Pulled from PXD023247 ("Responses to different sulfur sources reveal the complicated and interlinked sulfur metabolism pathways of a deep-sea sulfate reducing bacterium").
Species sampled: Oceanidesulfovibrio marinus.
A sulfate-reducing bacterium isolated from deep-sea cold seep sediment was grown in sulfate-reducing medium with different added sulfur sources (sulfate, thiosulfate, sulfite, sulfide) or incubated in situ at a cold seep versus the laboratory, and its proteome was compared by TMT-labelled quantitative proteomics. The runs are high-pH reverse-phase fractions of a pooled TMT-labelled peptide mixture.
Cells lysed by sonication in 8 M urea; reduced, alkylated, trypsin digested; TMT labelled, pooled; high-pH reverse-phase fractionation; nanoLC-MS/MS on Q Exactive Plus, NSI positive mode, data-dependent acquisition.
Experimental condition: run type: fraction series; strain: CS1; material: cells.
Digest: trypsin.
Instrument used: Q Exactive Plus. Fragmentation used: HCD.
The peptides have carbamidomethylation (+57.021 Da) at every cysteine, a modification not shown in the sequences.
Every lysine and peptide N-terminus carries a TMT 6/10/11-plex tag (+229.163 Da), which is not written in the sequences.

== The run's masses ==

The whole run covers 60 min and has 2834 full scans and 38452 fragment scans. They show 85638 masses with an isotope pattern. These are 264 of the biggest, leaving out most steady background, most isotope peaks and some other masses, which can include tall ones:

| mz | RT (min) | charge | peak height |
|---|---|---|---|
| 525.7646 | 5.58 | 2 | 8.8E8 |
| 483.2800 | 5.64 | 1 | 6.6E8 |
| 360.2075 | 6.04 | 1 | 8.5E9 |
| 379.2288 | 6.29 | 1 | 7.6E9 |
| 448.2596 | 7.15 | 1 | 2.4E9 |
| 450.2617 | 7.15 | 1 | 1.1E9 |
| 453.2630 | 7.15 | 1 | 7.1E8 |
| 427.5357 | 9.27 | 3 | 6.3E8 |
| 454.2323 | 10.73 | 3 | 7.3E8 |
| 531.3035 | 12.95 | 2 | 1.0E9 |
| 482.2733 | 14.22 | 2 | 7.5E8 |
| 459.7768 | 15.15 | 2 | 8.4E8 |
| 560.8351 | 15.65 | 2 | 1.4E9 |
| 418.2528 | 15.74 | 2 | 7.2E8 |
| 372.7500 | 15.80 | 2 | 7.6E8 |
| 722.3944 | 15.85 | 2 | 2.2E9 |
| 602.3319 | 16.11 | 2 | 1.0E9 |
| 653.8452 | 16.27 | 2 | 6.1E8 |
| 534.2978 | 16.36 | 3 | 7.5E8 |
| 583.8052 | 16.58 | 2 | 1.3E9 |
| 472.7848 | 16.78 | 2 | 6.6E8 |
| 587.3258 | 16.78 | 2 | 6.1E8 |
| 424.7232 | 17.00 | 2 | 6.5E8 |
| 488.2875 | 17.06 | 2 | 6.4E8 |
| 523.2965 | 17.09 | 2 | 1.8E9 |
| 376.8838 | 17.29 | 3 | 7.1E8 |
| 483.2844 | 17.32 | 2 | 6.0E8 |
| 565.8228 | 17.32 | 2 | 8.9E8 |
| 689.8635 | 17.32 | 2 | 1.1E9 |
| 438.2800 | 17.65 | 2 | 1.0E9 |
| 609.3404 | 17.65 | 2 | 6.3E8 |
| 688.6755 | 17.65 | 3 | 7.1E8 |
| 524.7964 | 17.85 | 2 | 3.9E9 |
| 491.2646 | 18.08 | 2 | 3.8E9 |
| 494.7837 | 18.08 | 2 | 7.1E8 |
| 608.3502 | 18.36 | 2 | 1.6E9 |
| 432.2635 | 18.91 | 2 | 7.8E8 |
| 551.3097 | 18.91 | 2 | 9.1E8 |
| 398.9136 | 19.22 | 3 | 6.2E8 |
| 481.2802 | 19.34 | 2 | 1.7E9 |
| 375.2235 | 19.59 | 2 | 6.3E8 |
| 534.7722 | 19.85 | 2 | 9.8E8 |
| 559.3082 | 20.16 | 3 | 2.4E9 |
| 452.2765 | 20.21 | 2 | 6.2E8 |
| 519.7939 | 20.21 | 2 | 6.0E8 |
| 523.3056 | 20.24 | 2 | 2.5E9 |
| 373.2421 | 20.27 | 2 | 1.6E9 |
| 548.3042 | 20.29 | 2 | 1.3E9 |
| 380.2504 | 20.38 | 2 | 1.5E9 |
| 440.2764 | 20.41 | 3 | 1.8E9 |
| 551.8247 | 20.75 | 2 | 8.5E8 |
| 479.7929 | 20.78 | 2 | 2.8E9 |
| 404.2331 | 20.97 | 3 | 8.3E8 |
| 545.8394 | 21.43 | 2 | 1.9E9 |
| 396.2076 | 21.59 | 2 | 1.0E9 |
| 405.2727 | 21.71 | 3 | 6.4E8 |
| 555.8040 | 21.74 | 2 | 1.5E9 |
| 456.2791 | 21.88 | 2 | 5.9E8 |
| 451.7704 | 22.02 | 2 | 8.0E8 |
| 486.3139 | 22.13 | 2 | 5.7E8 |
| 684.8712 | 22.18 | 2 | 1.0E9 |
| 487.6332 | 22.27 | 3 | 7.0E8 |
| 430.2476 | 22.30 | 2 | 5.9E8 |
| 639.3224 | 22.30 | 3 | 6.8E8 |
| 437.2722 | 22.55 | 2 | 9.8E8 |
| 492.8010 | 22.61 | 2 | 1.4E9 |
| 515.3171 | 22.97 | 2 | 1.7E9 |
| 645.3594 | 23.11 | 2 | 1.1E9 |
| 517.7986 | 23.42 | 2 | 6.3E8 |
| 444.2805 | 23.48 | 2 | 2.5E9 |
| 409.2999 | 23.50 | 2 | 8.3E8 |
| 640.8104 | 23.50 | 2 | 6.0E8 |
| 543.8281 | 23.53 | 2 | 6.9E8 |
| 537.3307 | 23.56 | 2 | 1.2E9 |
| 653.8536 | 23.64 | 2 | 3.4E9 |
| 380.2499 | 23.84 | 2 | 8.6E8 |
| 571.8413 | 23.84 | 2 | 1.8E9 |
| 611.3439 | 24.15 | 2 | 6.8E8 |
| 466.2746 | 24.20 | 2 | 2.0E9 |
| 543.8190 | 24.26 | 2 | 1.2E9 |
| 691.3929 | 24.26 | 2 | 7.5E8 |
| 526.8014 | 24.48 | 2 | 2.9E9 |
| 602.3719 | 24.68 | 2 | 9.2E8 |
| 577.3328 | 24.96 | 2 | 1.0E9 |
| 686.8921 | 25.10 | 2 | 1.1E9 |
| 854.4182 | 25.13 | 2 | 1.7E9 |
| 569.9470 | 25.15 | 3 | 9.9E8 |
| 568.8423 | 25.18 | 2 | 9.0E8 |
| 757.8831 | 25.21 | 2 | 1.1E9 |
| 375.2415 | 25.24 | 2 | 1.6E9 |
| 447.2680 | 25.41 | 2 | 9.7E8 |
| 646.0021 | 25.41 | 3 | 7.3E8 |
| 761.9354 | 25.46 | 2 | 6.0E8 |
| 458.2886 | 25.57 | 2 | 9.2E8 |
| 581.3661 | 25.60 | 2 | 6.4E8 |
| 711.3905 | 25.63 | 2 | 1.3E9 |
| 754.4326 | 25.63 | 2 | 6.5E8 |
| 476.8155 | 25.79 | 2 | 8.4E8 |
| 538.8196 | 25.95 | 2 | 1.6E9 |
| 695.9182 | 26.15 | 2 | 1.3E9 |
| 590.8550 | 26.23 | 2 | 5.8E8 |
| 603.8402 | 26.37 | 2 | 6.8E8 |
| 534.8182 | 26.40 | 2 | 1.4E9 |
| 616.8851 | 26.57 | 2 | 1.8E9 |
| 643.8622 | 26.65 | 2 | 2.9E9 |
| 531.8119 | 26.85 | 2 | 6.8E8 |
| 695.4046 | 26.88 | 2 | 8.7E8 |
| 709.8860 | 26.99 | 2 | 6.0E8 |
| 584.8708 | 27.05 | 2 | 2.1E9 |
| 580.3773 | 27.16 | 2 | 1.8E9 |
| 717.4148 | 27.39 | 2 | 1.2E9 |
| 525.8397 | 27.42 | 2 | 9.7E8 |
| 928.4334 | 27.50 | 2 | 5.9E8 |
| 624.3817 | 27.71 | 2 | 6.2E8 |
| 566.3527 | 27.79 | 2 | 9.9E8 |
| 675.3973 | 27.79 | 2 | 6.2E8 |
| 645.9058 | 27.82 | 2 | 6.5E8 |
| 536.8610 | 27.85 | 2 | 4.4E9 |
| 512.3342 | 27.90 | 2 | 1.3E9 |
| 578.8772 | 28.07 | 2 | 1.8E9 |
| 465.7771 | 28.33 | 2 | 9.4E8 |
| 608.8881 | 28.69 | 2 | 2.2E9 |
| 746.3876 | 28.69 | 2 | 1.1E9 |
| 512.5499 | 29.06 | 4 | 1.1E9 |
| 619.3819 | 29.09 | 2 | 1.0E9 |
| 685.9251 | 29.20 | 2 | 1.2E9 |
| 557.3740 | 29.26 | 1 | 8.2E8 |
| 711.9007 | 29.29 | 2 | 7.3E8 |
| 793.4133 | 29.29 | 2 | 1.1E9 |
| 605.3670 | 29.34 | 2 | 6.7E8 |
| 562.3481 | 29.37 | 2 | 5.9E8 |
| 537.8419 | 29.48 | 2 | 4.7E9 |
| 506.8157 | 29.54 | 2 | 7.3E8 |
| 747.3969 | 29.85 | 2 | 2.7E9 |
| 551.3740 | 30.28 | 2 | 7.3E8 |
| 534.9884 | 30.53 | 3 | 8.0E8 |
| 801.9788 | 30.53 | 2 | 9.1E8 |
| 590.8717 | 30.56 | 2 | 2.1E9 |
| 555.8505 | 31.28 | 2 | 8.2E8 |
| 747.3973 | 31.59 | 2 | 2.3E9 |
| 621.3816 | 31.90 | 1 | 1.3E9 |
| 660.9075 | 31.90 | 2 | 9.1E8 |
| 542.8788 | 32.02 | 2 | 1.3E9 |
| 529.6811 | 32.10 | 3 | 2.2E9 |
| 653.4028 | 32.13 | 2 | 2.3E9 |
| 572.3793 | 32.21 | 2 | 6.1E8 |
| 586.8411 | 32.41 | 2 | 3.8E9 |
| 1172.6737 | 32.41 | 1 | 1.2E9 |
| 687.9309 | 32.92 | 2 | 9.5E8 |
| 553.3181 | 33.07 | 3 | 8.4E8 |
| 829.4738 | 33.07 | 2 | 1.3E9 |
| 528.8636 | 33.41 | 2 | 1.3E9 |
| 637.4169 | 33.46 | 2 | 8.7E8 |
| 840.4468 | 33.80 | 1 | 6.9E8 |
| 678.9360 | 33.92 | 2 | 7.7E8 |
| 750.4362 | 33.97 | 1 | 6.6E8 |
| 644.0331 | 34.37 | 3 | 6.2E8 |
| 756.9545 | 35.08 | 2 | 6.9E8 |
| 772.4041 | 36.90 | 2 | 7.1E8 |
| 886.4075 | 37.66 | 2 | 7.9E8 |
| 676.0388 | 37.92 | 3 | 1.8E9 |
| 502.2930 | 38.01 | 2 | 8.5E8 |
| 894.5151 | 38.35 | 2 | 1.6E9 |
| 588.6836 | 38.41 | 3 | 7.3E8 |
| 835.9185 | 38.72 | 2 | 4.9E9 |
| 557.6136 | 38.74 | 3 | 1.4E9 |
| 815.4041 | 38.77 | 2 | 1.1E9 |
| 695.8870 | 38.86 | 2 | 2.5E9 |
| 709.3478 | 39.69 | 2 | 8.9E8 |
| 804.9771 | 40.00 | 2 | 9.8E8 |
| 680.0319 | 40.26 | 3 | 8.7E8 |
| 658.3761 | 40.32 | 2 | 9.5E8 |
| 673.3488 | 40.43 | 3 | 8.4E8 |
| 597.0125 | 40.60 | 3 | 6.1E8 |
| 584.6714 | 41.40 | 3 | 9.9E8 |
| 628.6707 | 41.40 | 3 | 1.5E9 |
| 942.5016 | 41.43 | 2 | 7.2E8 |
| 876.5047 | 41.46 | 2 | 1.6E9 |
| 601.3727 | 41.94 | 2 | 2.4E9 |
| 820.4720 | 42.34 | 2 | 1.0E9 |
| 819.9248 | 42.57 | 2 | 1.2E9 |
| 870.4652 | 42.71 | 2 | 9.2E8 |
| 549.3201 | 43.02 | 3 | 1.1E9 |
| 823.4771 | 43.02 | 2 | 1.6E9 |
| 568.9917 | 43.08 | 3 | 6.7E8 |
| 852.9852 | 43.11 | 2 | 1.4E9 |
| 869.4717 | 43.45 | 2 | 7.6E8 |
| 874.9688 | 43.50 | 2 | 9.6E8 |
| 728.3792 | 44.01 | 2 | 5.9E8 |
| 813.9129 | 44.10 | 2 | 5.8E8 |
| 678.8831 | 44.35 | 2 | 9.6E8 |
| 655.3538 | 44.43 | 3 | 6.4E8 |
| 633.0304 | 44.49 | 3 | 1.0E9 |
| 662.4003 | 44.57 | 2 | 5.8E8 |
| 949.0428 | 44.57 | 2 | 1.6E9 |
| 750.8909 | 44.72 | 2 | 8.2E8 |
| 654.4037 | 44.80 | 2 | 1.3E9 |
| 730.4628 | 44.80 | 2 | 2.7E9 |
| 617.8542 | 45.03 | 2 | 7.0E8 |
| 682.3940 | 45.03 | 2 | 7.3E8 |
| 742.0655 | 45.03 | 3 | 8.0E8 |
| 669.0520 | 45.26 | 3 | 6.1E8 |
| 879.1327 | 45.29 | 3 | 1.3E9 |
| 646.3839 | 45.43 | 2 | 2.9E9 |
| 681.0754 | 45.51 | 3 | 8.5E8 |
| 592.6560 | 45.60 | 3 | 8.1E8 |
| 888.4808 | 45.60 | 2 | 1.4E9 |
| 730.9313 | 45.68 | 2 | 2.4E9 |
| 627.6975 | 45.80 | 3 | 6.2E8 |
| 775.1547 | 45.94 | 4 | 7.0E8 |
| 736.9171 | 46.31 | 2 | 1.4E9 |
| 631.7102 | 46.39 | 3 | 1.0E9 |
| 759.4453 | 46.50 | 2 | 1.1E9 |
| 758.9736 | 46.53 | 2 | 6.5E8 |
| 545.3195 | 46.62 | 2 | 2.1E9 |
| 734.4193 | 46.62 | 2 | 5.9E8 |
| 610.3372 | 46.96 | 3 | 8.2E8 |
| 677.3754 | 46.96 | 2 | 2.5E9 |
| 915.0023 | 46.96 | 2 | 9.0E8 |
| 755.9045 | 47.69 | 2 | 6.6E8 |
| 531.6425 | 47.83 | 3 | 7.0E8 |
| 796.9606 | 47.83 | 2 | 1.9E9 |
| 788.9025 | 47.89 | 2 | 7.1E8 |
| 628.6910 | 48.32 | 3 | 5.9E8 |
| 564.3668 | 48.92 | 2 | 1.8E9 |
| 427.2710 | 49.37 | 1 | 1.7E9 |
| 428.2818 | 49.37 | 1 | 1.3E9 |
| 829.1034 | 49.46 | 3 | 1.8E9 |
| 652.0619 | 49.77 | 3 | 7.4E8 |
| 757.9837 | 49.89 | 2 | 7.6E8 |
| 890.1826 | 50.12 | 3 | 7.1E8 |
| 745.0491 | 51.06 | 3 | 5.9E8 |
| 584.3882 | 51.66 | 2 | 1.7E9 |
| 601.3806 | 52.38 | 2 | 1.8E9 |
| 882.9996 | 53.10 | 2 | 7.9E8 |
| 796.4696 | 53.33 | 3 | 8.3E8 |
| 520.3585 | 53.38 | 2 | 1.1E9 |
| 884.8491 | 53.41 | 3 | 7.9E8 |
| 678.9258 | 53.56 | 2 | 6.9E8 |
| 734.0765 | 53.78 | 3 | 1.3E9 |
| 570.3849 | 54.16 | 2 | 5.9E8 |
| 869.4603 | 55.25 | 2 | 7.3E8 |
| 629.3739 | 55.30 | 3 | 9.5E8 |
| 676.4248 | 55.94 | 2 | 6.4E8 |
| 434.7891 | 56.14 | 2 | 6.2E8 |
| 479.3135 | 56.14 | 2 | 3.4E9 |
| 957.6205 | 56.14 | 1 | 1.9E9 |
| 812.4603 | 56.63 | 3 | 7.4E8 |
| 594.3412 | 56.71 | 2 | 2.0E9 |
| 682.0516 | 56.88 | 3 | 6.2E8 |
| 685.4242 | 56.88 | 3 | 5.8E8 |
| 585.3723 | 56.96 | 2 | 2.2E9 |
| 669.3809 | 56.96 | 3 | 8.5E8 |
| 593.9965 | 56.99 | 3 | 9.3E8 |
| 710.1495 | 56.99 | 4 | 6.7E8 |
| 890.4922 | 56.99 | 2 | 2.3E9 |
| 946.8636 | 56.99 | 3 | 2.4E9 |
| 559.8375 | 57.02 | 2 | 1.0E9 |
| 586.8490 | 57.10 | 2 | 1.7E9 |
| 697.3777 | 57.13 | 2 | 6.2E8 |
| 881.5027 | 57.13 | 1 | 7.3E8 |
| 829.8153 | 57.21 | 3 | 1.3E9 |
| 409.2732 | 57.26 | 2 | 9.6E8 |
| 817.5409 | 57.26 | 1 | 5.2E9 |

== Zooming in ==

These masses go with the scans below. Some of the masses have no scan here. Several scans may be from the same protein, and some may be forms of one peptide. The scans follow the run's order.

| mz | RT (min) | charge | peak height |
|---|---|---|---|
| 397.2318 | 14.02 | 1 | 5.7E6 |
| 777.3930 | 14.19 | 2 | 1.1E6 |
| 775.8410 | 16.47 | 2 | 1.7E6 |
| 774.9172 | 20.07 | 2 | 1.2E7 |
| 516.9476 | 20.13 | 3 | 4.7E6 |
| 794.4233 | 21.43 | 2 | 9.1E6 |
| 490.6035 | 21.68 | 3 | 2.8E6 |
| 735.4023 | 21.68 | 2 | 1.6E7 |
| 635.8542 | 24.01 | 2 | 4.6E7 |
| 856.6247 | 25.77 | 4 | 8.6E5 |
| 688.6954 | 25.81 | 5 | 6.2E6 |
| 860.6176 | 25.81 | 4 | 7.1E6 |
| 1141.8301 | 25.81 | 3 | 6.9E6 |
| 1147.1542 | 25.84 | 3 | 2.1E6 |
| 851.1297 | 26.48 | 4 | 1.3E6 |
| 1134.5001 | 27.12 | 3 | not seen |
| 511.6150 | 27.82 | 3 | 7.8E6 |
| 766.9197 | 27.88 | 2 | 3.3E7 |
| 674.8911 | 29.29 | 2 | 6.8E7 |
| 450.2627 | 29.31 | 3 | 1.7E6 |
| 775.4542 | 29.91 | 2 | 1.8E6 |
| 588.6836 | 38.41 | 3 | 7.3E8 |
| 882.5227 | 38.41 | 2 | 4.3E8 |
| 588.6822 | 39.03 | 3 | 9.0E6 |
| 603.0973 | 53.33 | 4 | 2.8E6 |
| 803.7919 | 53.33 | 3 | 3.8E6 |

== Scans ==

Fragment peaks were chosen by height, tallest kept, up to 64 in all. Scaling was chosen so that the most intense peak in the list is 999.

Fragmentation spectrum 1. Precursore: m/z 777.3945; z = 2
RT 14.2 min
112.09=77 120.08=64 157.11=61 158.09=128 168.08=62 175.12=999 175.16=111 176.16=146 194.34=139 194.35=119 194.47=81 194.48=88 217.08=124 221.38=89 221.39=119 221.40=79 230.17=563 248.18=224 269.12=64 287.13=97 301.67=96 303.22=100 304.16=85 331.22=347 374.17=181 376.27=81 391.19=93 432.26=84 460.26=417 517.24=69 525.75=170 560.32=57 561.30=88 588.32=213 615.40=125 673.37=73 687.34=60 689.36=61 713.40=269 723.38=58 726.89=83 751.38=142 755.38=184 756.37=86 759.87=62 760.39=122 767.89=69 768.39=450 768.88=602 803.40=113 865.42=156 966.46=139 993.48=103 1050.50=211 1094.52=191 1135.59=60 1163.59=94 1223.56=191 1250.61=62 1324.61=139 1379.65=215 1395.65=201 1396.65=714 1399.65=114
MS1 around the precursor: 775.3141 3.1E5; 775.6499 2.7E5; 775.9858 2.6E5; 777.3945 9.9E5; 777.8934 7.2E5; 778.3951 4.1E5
Annotated peaks: 175.12 [y1], 304.16 [y2], 391.19 [y3], 561.30 [y5], 689.36 [y6], 803.40 [y7], 966.46 [y8], 1094.52 [y9], 1223.56 [y10], 331.22 [b1], 460.26 [b2], 588.32 [b3], 751.38 [b4], 865.42 [b5], 993.48 [b6], 1050.50 [b7], 1163.59 [b8], 1250.61 [b9], 157.11 [y1-H2O], 158.09 [y1-NH3], 287.13 [y2-NH3], 374.17 [y3-NH3], 303.22 [a1], 432.26 [a2], 560.32 [a3], 723.38 [a4], 1135.59 [a8], 768.39 [precursor-H2O^2], 768.88 [precursor-NH3^2], 217.08 [int SE], 112.09 [imm(R-NH3)], 230.17 [cleaved tag]
Hits: {"TEQYNQGLSER": "99%"}

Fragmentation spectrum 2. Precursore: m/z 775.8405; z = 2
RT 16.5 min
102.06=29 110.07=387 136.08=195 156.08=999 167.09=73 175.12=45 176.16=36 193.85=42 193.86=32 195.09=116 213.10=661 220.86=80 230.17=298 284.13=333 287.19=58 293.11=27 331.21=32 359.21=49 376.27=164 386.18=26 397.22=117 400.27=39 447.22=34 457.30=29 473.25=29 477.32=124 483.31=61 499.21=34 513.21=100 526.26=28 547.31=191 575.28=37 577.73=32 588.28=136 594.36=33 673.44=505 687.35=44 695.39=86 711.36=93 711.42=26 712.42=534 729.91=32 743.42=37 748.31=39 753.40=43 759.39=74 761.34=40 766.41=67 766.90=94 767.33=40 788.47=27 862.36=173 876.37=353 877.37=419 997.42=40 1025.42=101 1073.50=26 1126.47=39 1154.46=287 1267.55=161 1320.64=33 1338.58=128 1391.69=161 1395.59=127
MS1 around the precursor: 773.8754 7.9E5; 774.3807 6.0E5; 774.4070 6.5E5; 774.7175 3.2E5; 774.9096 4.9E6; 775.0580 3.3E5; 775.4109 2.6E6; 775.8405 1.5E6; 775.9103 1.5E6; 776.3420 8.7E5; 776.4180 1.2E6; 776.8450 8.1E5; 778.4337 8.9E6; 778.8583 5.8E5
Annotated peaks: 156.08 [y1], 213.10 [y2], 284.13 [y3], 397.22 [y4], 526.26 [y5], 359.21 [b1], 473.25 [b2], 588.28 [b3], 748.31 [b4], 862.36 [b5], 1025.42 [b6], 1154.46 [b7], 1267.55 [b8], 1338.58 [b9], 195.09 [y2-H2O], 331.21 [a1], 997.42 [a6], 1126.47 [a7], 767.33 [precursor-NH3^2], 293.11 [int YE], 102.06 [imm(E)], 110.07 [imm(H)], 136.08 [imm(Y)], 230.17 [cleaved tag]
Hits: {"ENDCNYELAGH": "99%"}

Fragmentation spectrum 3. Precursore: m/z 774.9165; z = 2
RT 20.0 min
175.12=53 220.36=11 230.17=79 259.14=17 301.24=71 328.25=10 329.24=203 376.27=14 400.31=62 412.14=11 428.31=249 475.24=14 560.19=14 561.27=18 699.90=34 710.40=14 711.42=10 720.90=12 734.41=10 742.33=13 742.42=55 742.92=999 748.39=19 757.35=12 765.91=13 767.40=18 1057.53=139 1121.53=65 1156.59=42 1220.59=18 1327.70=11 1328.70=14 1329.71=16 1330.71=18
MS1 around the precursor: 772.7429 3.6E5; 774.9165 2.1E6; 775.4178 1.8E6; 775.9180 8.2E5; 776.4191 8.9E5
Annotated peaks: 175.12 [y1], 748.39 [y8], 1121.53 [y11], 561.27 [y11^2], 1220.59 [y12], 329.24 [b1], 428.31 [b2], 259.14 [y2-NH3], 1057.53 [y11-CH4SO], 1156.59 [y12-CH4SO], 301.24 [a1], 400.31 [a2], 742.92 [precursor-CH4SO^2], 765.91 [precursor-H2O^2], 230.17 [cleaved tag]
Hits: {"VVPM[Oxidation]ESTAAAATR": "70%"}

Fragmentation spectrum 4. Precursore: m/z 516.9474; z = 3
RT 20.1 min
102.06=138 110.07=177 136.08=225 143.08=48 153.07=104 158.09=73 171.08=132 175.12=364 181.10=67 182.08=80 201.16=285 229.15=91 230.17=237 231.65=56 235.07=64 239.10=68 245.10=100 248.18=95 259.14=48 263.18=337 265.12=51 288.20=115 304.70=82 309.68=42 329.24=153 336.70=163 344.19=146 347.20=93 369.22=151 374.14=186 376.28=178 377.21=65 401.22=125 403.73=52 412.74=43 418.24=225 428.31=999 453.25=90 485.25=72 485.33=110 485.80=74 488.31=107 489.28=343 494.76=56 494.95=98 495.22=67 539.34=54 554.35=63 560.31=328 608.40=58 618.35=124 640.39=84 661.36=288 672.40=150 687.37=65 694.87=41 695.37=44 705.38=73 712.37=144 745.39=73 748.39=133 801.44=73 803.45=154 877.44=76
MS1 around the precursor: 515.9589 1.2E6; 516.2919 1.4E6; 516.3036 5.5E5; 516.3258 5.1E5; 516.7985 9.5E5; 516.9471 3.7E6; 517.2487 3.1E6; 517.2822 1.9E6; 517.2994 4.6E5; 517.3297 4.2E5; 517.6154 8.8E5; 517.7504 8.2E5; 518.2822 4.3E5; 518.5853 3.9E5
Annotated peaks: 175.12 [y1], 347.20 [y3], 418.24 [y4], 489.28 [y5], 560.31 [y6], 661.36 [y7], 748.39 [y8], 877.44 [y9], 329.24 [b1], 428.31 [b2], 672.40 [b4], 801.44 [b5], 158.09 [y1-NH3], 259.14 [y2-NH3], 608.40 [b4-CH4SO], 374.14 [int PM[Oxidation]E], 102.06 [imm(E)], 230.17 [cleaved tag]
Hits: {"VVPM[Oxidation]ESTAAAATR": "98%"}

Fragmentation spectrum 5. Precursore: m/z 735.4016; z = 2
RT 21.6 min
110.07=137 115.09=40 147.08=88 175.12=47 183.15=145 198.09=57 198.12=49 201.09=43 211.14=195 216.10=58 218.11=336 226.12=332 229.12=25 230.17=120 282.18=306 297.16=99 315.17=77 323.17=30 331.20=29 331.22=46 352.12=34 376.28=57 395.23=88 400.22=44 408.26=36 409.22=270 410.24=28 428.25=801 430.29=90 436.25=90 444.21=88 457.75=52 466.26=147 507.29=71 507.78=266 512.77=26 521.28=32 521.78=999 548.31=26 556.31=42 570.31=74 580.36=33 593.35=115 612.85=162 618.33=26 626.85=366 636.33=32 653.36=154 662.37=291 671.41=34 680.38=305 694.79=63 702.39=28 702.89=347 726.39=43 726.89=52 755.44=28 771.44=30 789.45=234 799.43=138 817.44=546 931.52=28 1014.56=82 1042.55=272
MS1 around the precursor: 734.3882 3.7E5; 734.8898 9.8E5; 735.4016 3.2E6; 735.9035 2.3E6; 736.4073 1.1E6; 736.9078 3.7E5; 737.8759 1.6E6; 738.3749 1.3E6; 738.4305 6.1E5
Annotated peaks: 147.08 [y1], 218.11 [y2], 331.20 [y3], 428.25 [y4], 556.31 [y5], 653.36 [y6], 331.22 [b1], 430.29 [b2], 593.35 [b3], 680.38 [b4], 817.44 [b5], 409.22 [b5^2], 457.75 [b6^2], 1042.55 [b7], 521.78 [b7^2], 570.31 [b8^2], 626.85 [b9^2], 662.37 [b10^2], 201.09 [y2-NH3], 410.24 [y4-H2O], 636.33 [y6-NH3], 799.43 [b5-H2O], 400.22 [b5-H2O^2], 512.77 [b7-H2O^2], 618.33 [b9-NH3^2], 789.45 [a5], 1014.56 [a7], 726.39 [precursor-H2O^2], 726.89 [precursor-NH3^2], 183.15 [int PL-CO], 198.12 [int PQ-CO], 211.14 [int PL], 226.12 [int PQ], 282.18 [int PLA], 323.17 [int PQP], 436.25 [int PQPL], 507.29 [int PQPLA], 110.07 [imm(H)], 230.17 [cleaved tag]
Hits: {"TVYSHPQPLAQ": "99%"}

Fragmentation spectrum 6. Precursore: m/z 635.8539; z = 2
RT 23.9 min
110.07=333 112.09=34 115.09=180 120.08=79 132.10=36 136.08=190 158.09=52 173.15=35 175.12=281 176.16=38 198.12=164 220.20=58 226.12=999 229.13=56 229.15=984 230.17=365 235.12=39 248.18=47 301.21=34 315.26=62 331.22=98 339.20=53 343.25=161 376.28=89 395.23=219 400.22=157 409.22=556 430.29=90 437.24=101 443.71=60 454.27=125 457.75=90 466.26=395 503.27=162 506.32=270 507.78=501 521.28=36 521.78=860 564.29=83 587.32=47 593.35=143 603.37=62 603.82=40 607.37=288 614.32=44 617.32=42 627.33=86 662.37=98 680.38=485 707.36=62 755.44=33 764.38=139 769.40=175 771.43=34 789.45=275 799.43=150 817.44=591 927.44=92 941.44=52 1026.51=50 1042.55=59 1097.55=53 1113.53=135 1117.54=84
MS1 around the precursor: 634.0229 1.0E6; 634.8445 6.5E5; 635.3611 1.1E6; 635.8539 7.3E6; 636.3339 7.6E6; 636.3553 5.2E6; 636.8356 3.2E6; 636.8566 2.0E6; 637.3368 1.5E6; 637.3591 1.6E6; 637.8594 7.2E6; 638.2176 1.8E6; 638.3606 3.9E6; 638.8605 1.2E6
Against scan 5, this peptide measures about 199.10 Da lighter. The peaks in common include scan 5's b2, b3, b4, b5, b5^2, b6^2, b7 and b7^2. Shifted by that mass: scan 5's y3 to 132.10 (y1 here), y4 to 229.15 (y2 here), y6 to 454.27 (y4 here).
Annotated peaks: 132.10 [y1], 229.15 [y2], 454.27 [y4], 331.22 [b1], 430.29 [b2], 593.35 [b3], 680.38 [b4], 817.44 [b5], 409.22 [b5^2], 457.75 [b6^2], 1042.55 [b7], 521.78 [b7^2], 339.20 [y3-H2O], 437.24 [y4-NH3], 662.37 [b4-H2O], 799.43 [b5-H2O], 400.22 [b5-H2O^2], 789.45 [a5], 198.12 [int PQ-CO], 226.12 [int PQ], 235.12 [int HP], 110.07 [imm(H)], 136.08 [imm(Y)], 230.17 [cleaved tag]
Hits: {"TVYSHPQPL": "99%"}

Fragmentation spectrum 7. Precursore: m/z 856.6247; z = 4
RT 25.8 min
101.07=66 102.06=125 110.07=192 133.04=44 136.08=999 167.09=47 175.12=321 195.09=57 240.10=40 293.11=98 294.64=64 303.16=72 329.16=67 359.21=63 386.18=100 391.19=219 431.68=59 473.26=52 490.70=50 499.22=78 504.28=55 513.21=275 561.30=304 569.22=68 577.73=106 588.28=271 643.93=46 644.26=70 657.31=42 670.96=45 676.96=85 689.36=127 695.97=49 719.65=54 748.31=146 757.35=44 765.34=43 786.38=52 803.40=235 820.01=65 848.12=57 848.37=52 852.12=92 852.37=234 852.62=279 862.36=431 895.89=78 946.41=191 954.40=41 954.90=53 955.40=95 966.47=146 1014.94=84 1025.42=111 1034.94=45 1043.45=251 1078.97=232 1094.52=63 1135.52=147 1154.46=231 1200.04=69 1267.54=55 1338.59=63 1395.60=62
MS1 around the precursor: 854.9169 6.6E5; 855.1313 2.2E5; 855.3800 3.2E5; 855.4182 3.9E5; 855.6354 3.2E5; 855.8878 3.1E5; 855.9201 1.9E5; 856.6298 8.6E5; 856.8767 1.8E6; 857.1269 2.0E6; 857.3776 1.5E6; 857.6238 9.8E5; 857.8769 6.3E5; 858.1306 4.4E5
Against scan 1, the neutral mass is about 1869.70 Da heavier. Recurring here: scan 1's y1, y3, y5, y6, y7, y8 and y9.
Annotated peaks: 175.12 [y1], 391.19 [y3], 504.28 [y4], 561.30 [y5], 689.36 [y6], 803.40 [y7], 966.47 [y8], 1094.52 [y9], 895.89 [y15^2], 946.41 [y16^2], 1014.94 [y17^2], 676.96 [y17^3], 1043.45 [y18^2], 695.97 [y18^3], 1078.97 [y19^2], 719.65 [y19^3], 1135.52 [y20^2], 757.35 [y20^3], 1200.04 [y21^2], 359.21 [b1], 473.26 [b2], 588.28 [b3], 748.31 [b4], 862.36 [b5], 1025.42 [b6], 1154.46 [b7], 1267.54 [b8], 1338.59 [b9], 1395.60 [b10], 954.40 [b14^2], 786.38 [y7-NH3], 1034.94 [y18-NH3^2], 852.12 [precursor-H2O^4], 852.37 [precursor-NH3^4], 167.09 [int GH-CO], 195.09 [int GH], 293.11 [int YE], 101.07 [imm(Q)], 102.06 [imm(E)], 110.07 [imm(H)], 133.04 [imm(C(cam))], 136.08 [imm(Y)], 852.62 [precursor-NH3^4 iso1], 954.90 [b14^2 iso1], 955.40 [b14^2 iso2]
Hits: {"ENDCNYELAGHTCNIGTEQYNQGLSER, carrying a sodium ion in place of a proton (+21.982 Da) at an undetermined site": "90%"}

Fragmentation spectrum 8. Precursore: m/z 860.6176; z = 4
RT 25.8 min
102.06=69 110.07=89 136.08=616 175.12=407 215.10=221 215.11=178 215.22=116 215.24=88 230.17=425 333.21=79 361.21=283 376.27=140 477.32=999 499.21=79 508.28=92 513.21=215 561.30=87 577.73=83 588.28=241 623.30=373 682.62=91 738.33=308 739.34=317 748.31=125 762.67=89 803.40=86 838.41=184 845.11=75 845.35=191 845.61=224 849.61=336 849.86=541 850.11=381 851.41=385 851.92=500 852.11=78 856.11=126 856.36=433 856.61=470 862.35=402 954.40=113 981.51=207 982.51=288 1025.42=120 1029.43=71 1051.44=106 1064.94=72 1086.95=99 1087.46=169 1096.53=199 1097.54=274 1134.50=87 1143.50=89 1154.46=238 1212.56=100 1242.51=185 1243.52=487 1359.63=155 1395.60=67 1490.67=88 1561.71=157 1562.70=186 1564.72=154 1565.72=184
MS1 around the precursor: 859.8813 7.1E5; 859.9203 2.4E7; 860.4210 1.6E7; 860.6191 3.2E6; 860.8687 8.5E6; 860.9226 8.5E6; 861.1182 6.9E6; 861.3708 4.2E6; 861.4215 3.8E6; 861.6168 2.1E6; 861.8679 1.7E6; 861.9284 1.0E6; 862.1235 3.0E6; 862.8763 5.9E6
Annotated peaks: 175.12 [y1], 561.30 [y5], 803.40 [y7], 1051.44 [y18^2], 1086.95 [y19^2], 1143.50 [y20^2], 762.67 [y20^3], 588.28 [b3], 748.31 [b4], 862.35 [b5], 1025.42 [b6], 1154.46 [b7], 1395.60 [b10], 954.40 [b14^2], 856.11 [precursor-H2O^4], 856.36 [precursor-NH3^4], 102.06 [imm(E)], 110.07 [imm(H)], 136.08 [imm(Y)], 230.17 [cleaved tag], 856.61 [precursor-NH3^4 iso1], 1087.46 [y19^2 iso1]
Hits: {"ENDCNYELAGHTCNIGTEQYNQGLSER and a calcium ion in place of two protons (+37.947 Da), position not fixed by the fragments": "40%"}

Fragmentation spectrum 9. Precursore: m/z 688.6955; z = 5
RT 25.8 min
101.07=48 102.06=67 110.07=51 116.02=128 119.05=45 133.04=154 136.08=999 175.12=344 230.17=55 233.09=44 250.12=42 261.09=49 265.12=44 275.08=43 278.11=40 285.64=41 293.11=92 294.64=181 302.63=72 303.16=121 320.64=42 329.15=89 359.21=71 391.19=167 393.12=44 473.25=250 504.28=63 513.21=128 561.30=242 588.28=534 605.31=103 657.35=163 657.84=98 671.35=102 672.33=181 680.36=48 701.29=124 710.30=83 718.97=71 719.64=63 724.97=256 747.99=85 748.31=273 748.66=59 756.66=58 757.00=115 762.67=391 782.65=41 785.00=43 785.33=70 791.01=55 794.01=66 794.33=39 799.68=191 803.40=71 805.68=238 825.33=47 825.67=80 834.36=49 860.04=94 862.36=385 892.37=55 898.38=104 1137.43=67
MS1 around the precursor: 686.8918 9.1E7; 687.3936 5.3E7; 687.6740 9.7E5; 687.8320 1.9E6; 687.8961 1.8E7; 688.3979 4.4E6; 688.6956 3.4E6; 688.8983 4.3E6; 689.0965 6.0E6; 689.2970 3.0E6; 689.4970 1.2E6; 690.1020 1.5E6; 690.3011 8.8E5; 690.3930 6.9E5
Compared with scan 7, this peptide measures about 15.97 Da heavier. Shared peaks include that scan's b3, b4, b5, y1, y3, y4, y5 and y7. Moved by the same mass, divided by the ion's charge: scan 7's y18^3 to 701.29, y19^3 to 724.97, y20^3 to 762.67.
Annotated peaks: 175.12 [y1], 391.19 [y3], 504.28 [y4], 561.30 [y5], 803.40 [y7], 710.30 [y12^2], 701.29 [y18^3], 724.97 [y19^3], 762.67 [y20^3], 805.68 [y21^3], 860.04 [y22^3], 359.21 [b1], 473.25 [b2], 588.28 [b3], 748.31 [b4], 862.36 [b5], 671.35 [y6-H2O], 672.33 [y6-NH3], 1137.43 [b7-NH3], 834.36 [a5], 250.12 [int NY-CO], 265.12 [int YE-CO], 275.08 [int CN], 278.11 [int NY], 293.11 [int YE], 101.07 [imm(Q)], 102.06 [imm(E)], 110.07 [imm(H)], 133.04 [imm(C(cam))], 136.08 [imm(Y)], 230.17 [cleaved tag]
Hits: {"ENDCNYELAGHTCNIGTEQYNQGLSER, carrying a calcium ion in place of two protons (+37.947 Da) at an undetermined site": "90%"}

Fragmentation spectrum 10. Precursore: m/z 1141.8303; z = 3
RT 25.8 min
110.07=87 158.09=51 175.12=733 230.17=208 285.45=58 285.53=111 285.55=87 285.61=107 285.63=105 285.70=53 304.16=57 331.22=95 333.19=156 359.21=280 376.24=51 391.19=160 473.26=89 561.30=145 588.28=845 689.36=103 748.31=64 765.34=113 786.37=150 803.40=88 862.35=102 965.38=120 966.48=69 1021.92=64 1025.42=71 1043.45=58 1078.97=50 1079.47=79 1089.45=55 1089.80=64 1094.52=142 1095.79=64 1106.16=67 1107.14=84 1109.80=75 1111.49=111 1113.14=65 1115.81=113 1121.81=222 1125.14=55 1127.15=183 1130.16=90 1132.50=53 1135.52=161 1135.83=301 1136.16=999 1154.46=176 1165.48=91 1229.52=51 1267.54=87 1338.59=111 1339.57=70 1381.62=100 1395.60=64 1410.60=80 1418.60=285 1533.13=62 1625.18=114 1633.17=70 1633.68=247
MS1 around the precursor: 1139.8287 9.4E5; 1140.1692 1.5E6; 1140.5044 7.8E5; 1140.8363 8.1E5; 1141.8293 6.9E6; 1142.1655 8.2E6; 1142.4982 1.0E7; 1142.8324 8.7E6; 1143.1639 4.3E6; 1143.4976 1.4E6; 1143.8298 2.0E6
Same neutral mass and time as scan 7, whose y5, y6, y7, y8, y9, y18^2, y19^2 and y20^2 recur. So this is probably the same peptide, although on its own this scan gives no match.
Annotated peaks: none
Hits: unidentified

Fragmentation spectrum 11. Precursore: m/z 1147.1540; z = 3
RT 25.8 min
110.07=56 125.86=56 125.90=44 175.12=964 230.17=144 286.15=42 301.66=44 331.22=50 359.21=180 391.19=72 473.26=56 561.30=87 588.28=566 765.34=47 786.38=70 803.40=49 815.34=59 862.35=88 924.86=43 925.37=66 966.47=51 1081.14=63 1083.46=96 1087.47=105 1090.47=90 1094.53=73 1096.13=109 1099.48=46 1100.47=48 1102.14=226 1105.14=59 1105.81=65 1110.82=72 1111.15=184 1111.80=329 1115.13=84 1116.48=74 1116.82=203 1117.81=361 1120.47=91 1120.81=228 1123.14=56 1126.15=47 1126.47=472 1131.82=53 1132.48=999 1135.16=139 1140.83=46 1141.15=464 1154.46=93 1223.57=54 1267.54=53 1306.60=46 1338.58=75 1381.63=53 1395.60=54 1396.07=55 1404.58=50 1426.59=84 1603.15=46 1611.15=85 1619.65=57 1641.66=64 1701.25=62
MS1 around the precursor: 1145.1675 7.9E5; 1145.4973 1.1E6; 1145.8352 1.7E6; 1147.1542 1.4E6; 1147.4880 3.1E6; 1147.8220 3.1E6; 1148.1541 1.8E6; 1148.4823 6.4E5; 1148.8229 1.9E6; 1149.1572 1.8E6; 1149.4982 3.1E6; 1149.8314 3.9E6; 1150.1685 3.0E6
Same neutral mass and time as scan 9, whose b2, b3, b5, y3, y5 and y7 are here too. So it is probably the same peptide, though this scan can't settle it alone.
Annotated peaks: none
Hits: unassigned

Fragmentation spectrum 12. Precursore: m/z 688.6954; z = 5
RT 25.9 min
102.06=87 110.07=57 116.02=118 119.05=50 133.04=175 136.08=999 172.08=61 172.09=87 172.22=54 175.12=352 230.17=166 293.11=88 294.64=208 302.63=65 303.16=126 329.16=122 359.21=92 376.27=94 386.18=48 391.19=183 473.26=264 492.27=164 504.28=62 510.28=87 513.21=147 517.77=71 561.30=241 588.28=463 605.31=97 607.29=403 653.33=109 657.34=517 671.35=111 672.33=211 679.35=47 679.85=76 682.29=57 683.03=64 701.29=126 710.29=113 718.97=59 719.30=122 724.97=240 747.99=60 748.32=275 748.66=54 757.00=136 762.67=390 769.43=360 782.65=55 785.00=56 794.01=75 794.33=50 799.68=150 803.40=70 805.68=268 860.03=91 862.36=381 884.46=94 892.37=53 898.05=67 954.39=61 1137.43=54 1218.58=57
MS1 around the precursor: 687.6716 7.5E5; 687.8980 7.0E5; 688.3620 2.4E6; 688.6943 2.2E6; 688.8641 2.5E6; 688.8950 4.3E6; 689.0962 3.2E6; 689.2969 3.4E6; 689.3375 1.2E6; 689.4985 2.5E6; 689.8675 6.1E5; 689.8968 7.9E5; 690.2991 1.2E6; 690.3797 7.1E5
The same precursor as scan 9 and at about the same time. The peaks in common include scan 9's y5, y7, y12^2, y18^3, y19^3, y20^3, y21^3 and y22^3.
Annotated peaks: 175.12 [y1], 391.19 [y3], 504.28 [y4], 561.30 [y5], 803.40 [y7], 710.29 [y12^2], 682.29 [y17^3], 701.29 [y18^3], 724.97 [y19^3], 762.67 [y20^3], 805.68 [y21^3], 860.03 [y22^3], 898.05 [y23^3], 359.21 [b1], 473.26 [b2], 588.28 [b3], 748.32 [b4], 862.36 [b5], 954.39 [b14^2], 671.35 [y6-H2O], 672.33 [y6-NH3], 1137.43 [b7-NH3], 293.11 [int YE], 102.06 [imm(E)], 110.07 [imm(H)], 133.04 [imm(C(cam))], 136.08 [imm(Y)], 230.17 [cleaved tag]
Hits: {"ENDCNYELAGHTCNIGTEQYNQGLSER plus a calcium ion in place of two protons (+37.947 Da), site not determined": "90%"}

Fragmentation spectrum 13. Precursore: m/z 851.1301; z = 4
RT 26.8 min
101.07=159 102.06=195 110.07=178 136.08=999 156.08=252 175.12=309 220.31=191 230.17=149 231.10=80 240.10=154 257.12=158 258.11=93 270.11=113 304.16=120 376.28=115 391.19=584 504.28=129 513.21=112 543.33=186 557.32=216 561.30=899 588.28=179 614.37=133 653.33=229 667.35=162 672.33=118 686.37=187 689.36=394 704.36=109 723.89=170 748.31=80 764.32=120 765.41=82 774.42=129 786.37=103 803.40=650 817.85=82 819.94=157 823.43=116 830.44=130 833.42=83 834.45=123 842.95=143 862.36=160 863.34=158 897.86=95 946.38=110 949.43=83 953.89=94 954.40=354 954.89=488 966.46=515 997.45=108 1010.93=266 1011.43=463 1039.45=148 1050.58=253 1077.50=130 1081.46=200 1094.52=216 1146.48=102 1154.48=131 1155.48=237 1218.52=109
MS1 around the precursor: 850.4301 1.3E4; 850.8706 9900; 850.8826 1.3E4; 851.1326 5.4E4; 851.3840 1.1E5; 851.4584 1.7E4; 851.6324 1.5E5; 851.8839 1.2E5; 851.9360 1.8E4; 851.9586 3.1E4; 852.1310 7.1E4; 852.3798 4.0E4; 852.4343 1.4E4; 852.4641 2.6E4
Compared with scan 7, the neutral mass is about 21.98 Da lighter. The peaks in common include that scan's y1, y3, y4, y5, y6, y7, y8 and y9.
Annotated peaks: 175.12 [y1], 304.16 [y2], 391.19 [y3], 504.28 [y4], 561.30 [y5], 689.36 [y6], 803.40 [y7], 966.46 [y8], 1094.52 [y9], 588.28 [b3], 748.31 [b4], 862.36 [b5], 954.40 [b14^2], 1010.93 [b15^2], 1039.45 [b16^2], 1218.52 [b19^2], 672.33 [y6-NH3], 786.37 [y7-NH3], 949.43 [y8-NH3], 1077.50 [y9-NH3], 1081.46 [b17-NH3^2], 231.10 [int TE], 240.10 [int EQ-H2O], 258.11 [int EQ], 101.07 [imm(Q)], 102.06 [imm(E)], 110.07 [imm(H)], 136.08 [imm(Y)], 230.17 [cleaved tag], 954.89 [b14^2 iso1], 1011.43 [b15^2 iso1]
Hits: {"ENDCNYELAGHTCNIGTEQYNQGLSER": "99%"}

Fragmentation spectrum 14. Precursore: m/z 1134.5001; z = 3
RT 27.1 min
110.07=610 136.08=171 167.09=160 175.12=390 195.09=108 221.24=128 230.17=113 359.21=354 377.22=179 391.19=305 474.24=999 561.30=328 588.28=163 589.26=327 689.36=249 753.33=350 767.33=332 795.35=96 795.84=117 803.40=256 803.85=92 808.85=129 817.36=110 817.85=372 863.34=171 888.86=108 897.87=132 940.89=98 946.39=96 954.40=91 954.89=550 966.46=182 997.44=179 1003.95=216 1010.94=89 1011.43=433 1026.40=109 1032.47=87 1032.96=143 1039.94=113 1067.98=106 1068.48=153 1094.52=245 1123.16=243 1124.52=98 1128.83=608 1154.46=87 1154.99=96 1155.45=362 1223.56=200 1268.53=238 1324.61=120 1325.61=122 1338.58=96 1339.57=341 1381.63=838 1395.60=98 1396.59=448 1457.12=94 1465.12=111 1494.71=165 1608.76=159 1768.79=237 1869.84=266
The same neutral mass as scan 13, in a different charge state and at about the same time. Shared peaks include that scan's b15^2, y1, y3, y5, y6, y7, y8 and y9.
Annotated peaks: 175.12 [y1], 391.19 [y3], 561.30 [y5], 689.36 [y6], 803.40 [y7], 966.46 [y8], 1094.52 [y9], 1223.56 [y10], 1324.61 [y11], 1381.63 [y12], 1494.71 [y13], 1608.76 [y14], 1768.79 [y15], 1869.84 [y16], 1003.95 [y17^2], 1032.47 [y18^2], 1067.98 [y19^2], 1124.52 [y20^2], 1465.12 [y25^2], 359.21 [b1], 588.28 [b3], 1154.46 [b7], 1338.58 [b9], 1395.60 [b10], 817.36 [b12^2], 954.40 [b14^2], 1010.94 [b15^2], 808.85 [b12-NH3^2], 888.86 [b13-NH3^2], 1128.83 [precursor-NH3^3], 167.09 [int GH-CO], 195.09 [int GH], 110.07 [imm(H)], 136.08 [imm(Y)], 230.17 [cleaved tag], 1068.48 [y19^2 iso1], 1325.61 [y11 iso1]
Hits: {"ENDCNYELAGHTCNIGTEQYNQGLSER": "99%"}

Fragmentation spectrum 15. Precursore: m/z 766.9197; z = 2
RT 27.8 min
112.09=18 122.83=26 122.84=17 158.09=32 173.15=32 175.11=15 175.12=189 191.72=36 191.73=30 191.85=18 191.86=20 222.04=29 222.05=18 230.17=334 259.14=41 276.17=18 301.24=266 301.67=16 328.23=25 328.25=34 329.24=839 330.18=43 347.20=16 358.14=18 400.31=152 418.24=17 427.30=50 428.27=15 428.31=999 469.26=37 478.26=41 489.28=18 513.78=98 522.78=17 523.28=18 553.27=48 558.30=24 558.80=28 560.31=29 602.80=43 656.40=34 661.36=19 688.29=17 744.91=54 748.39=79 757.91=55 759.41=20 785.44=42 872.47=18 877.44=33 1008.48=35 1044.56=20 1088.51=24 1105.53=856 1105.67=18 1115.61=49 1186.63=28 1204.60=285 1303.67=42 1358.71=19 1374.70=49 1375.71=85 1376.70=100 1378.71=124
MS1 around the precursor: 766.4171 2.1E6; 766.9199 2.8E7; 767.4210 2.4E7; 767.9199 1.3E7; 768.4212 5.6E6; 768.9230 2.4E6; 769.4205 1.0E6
Relative to scan 4, this peptide measures about 16.00 Da lighter. Recurring here: that scan's y1, y3, y4, y5, y6, y7, y8 and y9. Shifted by that mass: that scan's b4 to 656.40, b5 to 785.44.
Annotated peaks: 175.12 [y1], 276.17 [y2], 347.20 [y3], 418.24 [y4], 489.28 [y5], 560.31 [y6], 661.36 [y7], 748.39 [y8], 877.44 [y9], 1008.48 [y10], 1105.53 [y11], 553.27 [y11^2], 1204.60 [y12], 602.80 [y12^2], 329.24 [b1], 428.31 [b2], 656.40 [b4], 785.44 [b5], 872.47 [b6], 1044.56 [b8], 1186.63 [b10], 1358.71 [b12], 158.09 [y1-NH3], 259.14 [y2-NH3], 330.18 [y3-NH3], 1088.51 [y11-NH3], 301.24 [a1], 400.31 [a2], 757.91 [precursor-H2O^2], 358.14 [int PME], 112.09 [imm(R-NH3)], 230.17 [cleaved tag]
Hits: {"VVPMESTAAAATR": "99%"}

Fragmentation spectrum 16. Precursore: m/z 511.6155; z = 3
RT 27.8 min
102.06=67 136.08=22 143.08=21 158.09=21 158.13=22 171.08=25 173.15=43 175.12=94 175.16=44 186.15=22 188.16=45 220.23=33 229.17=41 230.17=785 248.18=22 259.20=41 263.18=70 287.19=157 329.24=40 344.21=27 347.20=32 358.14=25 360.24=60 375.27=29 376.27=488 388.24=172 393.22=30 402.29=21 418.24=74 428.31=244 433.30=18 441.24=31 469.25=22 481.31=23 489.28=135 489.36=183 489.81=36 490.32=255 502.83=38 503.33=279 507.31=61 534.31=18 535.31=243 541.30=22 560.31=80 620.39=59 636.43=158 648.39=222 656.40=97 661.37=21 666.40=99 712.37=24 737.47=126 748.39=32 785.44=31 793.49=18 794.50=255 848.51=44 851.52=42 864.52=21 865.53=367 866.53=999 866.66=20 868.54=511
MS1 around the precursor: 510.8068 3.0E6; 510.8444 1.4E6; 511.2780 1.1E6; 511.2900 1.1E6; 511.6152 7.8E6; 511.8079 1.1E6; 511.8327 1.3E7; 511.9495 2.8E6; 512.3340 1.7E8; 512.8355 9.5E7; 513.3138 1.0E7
The same neutral mass as scan 15, in a different charge state and at about the same time. Recurring here: scan 15's b5, y1, y3, y4, y5, y6, y7 and y8.
Annotated peaks: 175.12 [y1], 347.20 [y3], 418.24 [y4], 489.28 [y5], 560.31 [y6], 661.37 [y7], 748.39 [y8], 329.24 [b1], 428.31 [b2], 656.40 [b4], 785.44 [b5], 158.09 [y1-NH3], 102.06 [imm(E)], 230.17 [cleaved tag]
Hits: {"VVPMESTAAAATR": "90%"}

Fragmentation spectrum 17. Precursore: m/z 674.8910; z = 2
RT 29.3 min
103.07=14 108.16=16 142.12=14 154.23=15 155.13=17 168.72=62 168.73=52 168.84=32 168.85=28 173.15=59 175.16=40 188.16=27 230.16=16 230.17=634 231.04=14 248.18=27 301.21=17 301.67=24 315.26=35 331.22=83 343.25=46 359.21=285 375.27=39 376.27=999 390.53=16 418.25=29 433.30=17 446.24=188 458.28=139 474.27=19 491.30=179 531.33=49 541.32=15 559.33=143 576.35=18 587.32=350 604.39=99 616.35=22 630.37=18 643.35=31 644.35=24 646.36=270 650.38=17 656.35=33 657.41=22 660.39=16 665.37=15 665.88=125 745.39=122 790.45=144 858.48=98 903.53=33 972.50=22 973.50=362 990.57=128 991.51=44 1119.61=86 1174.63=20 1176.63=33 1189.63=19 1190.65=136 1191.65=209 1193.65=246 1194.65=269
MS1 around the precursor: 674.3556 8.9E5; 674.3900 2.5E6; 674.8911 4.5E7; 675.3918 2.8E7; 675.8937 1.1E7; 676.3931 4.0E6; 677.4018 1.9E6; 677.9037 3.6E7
Annotated peaks: 376.27 [y1], 491.30 [y2], 604.39 [y3], 790.45 [y5], 903.53 [y6], 990.57 [y7], 359.21 [b1], 446.24 [b2], 559.33 [b3], 745.39 [b5], 858.48 [b6], 973.50 [b7], 474.27 [y2-NH3], 657.41 [y4-H2O], 541.32 [b3-H2O], 656.35 [b4-H2O], 331.22 [a1], 418.25 [a2], 531.33 [a3], 665.88 [precursor-H2O^2], 230.17 [cleaved tag]
Hits: {"ESIDALDK": "99%"}

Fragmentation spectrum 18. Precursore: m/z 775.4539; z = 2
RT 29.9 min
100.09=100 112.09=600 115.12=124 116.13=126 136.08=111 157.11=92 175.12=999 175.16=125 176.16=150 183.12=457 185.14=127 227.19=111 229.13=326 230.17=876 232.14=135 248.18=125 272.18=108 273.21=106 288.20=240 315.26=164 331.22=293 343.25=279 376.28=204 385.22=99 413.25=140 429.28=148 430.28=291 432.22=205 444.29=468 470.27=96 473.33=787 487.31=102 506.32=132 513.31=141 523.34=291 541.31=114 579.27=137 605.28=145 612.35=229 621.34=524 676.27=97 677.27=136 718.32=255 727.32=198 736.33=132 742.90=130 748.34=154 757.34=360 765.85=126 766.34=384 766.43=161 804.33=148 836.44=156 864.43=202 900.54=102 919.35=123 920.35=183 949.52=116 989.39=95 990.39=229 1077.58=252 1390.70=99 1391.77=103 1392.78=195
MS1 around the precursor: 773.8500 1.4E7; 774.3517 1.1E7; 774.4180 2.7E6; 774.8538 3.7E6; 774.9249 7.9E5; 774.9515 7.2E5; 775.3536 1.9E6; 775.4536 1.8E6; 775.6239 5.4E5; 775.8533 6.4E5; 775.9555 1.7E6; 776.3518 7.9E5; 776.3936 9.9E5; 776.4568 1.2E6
Annotated peaks: 376.28 [y1], 473.33 [y2], 900.54 [y6], 331.22 [b1], 430.28 [b2], 487.31 [b3], 836.44 [b6], 949.52 [b7], 1077.58 [b8], 136.08 [imm(Y)], 230.17 [cleaved tag]
Hits: {"TVGYGELQPK": "99%"}

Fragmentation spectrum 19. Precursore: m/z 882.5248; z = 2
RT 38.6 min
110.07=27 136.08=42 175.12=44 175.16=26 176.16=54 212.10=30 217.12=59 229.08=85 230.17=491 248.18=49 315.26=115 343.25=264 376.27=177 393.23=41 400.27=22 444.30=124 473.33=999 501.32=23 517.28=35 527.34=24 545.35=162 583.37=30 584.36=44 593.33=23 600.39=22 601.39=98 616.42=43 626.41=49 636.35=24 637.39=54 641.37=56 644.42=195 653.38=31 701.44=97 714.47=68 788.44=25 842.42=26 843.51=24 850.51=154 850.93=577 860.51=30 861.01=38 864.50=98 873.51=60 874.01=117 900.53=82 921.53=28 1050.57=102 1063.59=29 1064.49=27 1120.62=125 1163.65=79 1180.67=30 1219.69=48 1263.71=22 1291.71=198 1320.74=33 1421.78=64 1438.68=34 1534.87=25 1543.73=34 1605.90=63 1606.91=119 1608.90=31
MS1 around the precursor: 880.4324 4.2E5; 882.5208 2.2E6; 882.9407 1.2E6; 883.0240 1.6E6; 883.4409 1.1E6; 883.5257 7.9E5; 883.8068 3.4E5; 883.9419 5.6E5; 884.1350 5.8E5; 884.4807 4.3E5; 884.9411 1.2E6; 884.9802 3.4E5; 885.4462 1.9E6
Compared with scan 18, this peptide measures about 214.14 Da heavier. Recurring here: scan 18's y1, y2 and y6. Moved by the same mass: scan 18's b1 to 545.35 (b3 here), b2 to 644.42 (b4 here), b3 to 701.44 (b5 here), b6 to 1050.57 (b8 here), b7 to 1163.65 (b9 here).
Annotated peaks: 376.27 [y1], 473.33 [y2], 601.39 [y3], 714.47 [y4], 843.51 [y5], 900.53 [y6], 1063.59 [y7], 1120.62 [y8], 1219.69 [y9], 1320.74 [y10], 1421.78 [y11], 343.25 [b1], 444.30 [b2], 545.35 [b3], 644.42 [b4], 701.44 [b5], 864.50 [b6], 921.53 [b7], 1050.57 [b8], 1163.65 [b9], 1291.71 [b10], 583.37 [y3-H2O], 584.36 [y3-NH3], 527.34 [b3-H2O], 626.41 [b4-H2O], 315.26 [a1], 616.42 [a4], 1263.71 [a10], 873.51 [precursor-H2O^2], 136.08 [imm(Y)], 230.17 [cleaved tag], 874.01 [precursor-H2O^2 iso1]
Hits: {"LTTVGYGELQPK": "99%"}

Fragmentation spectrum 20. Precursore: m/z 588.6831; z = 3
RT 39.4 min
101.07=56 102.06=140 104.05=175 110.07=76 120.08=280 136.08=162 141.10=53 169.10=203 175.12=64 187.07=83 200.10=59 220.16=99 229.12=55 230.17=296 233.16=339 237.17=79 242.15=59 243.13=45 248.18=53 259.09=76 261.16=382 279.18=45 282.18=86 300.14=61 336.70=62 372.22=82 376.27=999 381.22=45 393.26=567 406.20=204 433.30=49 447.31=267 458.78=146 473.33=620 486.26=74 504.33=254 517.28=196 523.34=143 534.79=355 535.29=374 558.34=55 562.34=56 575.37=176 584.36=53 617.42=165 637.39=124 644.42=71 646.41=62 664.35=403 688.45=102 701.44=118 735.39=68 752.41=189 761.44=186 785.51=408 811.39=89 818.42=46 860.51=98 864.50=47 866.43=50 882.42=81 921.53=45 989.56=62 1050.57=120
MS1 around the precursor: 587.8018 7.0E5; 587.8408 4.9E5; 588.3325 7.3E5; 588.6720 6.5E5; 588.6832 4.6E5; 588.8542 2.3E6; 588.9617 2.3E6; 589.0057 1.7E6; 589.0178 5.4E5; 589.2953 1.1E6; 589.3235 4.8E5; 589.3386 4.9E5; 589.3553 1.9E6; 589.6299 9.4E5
Same neutral mass as scan 19, in a different charge state. Recurring here: scan 19's b4, b5, b6, b7, b8, y1 and y2.
Annotated peaks: 376.27 [y1], 473.33 [y2], 237.17 [y2^2], 644.42 [b4], 701.44 [b5], 864.50 [b6], 921.53 [b7], 1050.57 [b8], 584.36 [y3-NH3], 101.07 [imm(Q)], 102.06 [imm(E)], 136.08 [imm(Y)], 230.17 [cleaved tag]
Hits: {"LTTVGYGELQPK": "99%"}
Likely co-fragmented peptide: GTEFM[Oxidation]AMDNFK (3+), giving 517.28 [b3], 523.34 [y2], 637.39 [y3], 664.35 [b4], 752.41 [y4], 811.39 [b5], 882.42 [b6]

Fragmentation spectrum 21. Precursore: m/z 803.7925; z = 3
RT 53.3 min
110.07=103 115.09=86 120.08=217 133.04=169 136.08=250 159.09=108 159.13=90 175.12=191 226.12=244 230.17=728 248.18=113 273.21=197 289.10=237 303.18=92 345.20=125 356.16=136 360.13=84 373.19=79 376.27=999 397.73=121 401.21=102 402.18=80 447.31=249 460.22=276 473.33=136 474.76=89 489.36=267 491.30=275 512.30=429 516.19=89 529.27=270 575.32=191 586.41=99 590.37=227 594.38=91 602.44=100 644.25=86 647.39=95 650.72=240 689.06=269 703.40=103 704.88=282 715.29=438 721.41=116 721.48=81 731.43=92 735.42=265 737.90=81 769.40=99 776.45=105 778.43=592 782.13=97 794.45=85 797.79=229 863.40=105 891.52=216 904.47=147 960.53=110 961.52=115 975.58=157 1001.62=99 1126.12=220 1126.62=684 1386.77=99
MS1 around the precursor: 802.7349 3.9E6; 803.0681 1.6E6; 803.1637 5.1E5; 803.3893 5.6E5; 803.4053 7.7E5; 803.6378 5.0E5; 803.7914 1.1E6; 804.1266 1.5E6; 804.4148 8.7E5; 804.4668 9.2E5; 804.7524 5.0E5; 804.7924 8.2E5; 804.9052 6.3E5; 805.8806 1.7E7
Annotated peaks: 376.27 [y1], 489.36 [y2], 602.44 [y3], 512.30 [y7^2], 731.43 [y11^2], 975.58 [y13^2], 650.72 [y13^3], 689.06 [y14^3], 345.20 [b1], 460.22 [b2], 474.76 [b4^2], 1386.77 [b8], 769.40 [b9^2], 904.47 [b12^2], 797.79 [precursor-H2O^3], 230.17 [cleaved tag]
Hits: {"DDMKPILDEAAQIIK with a sodium ion in place of a proton (+21.982 Da); the site is not settled": "90%"}

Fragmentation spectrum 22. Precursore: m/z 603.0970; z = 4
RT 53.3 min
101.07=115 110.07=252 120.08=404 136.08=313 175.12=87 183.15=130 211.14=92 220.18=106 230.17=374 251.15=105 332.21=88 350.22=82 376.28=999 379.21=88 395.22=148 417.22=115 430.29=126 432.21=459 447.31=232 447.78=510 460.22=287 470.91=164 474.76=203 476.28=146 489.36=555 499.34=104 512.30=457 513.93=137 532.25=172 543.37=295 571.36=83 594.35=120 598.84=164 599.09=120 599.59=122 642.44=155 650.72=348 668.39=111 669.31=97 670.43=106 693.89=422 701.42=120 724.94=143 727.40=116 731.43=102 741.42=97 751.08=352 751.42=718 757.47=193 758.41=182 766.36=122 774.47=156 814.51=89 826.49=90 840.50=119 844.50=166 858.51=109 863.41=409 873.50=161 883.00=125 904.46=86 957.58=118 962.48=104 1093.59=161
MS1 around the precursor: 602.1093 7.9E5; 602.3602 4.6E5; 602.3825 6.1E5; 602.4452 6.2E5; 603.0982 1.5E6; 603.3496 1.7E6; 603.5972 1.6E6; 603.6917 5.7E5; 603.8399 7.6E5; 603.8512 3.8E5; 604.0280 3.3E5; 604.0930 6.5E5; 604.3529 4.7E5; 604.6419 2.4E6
Same neutral mass and time as scan 21, whose b2, b4^2, b12^2, y2, y7^2, y11^2 and y13^3 recur. So this is probably the same peptide, although on its own this scan gives no match.
Annotated peaks: none
Hits: none found

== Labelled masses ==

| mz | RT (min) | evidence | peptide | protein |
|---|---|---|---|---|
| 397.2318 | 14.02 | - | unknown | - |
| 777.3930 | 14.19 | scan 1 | TEQYNQGLSER | OmpA-like domain-containing protein (A0A6P1ZG84) |
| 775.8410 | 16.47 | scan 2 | ENDCNYELAGH | OmpA-like domain-containing protein (A0A6P1ZG84) |
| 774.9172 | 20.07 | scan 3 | VVPM[Oxidation]ESTAAAATR (uncertain) | pheA, if the peptide is right |
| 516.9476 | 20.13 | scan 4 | VVPM[Oxidation]ESTAAAATR | pheA |
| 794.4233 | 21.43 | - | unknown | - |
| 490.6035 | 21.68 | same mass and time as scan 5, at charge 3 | TVYSHPQPLAQ | pheA |
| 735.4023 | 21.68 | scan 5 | TVYSHPQPLAQ | pheA |
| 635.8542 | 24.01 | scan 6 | TVYSHPQPL | pheA |
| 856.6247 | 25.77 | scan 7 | ENDCNYELAGHTCNIGTEQYNQGLSER, carrying a sodium ion in place of a proton (+21.982 Da) at an undetermined site | OmpA-like domain-containing protein (A0A6P1ZG84) |
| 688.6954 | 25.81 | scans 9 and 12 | ENDCNYELAGHTCNIGTEQYNQGLSER plus a calcium ion in place of two protons (+37.947 Da), site not determined | OmpA-like domain-containing protein (A0A6P1ZG84) |
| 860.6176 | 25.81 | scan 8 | ENDCNYELAGHTCNIGTEQYNQGLSER with a calcium ion in place of two protons (+37.947 Da) (unlocalised) (only a guess) | OmpA-like domain-containing protein (A0A6P1ZG84), if the peptide is right |
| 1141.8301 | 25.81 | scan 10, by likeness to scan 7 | ENDCNYELAGHTCNIGTEQYNQGLSER with a sodium ion in place of a proton (+21.982 Da) (unlocalised) | OmpA-like domain-containing protein (A0A6P1ZG84) |
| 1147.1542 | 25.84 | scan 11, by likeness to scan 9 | ENDCNYELAGHTCNIGTEQYNQGLSER and a calcium ion in place of two protons (+37.947 Da), position not fixed by the fragments | OmpA-like domain-containing protein (A0A6P1ZG84) |
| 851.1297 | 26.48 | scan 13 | ENDCNYELAGHTCNIGTEQYNQGLSER | OmpA-like domain-containing protein (A0A6P1ZG84) |
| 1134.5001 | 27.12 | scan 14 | ENDCNYELAGHTCNIGTEQYNQGLSER | OmpA-like domain-containing protein (A0A6P1ZG84) |
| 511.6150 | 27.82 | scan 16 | VVPMESTAAAATR | pheA |
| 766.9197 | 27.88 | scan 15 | VVPMESTAAAATR | pheA |
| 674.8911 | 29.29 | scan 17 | ESIDALDK | pheA |
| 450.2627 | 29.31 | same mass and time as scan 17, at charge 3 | ESIDALDK | pheA |
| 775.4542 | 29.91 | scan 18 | TVGYGELQPK | OmpA-like domain-containing protein (A0A6P1ZG84) |
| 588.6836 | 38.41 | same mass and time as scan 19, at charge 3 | LTTVGYGELQPK | OmpA-like domain-containing protein (A0A6P1ZG84) |
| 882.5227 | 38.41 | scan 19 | LTTVGYGELQPK | OmpA-like domain-containing protein (A0A6P1ZG84) |
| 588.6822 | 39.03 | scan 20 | LTTVGYGELQPK | OmpA-like domain-containing protein (A0A6P1ZG84) |
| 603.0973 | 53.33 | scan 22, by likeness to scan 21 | DDMKPILDEAAQIIK with a sodium ion in place of a proton (+21.982 Da); the site is not settled | OmpA-like domain-containing protein (A0A6P1ZG84) |
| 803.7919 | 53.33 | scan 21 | DDMKPILDEAAQIIK and a sodium ion in place of a proton (+21.982 Da), position not fixed by the fragments | OmpA-like domain-containing protein (A0A6P1ZG84) |

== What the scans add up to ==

- Scans 1, 2, 7, 9, 12, 13, 14, 18, 19, 20 and 21: 6 peptides of OmpA-like domain-containing protein (DQK91_12675, A0A6P1ZG84). These scans cover residues 248-289 and 308-319 of its 340 residues. Scan 8 may belong here too.
- Scans 4, 5, 6, 15, 16 and 17: 4 peptides of Bifunctional chorismate mutase/prephenate dehydratase (pheA, A0ABX6NGV6). These scans cover residues 27-34, 202-212 and 226-238 of its 394 residues. Scan 3 may belong here too.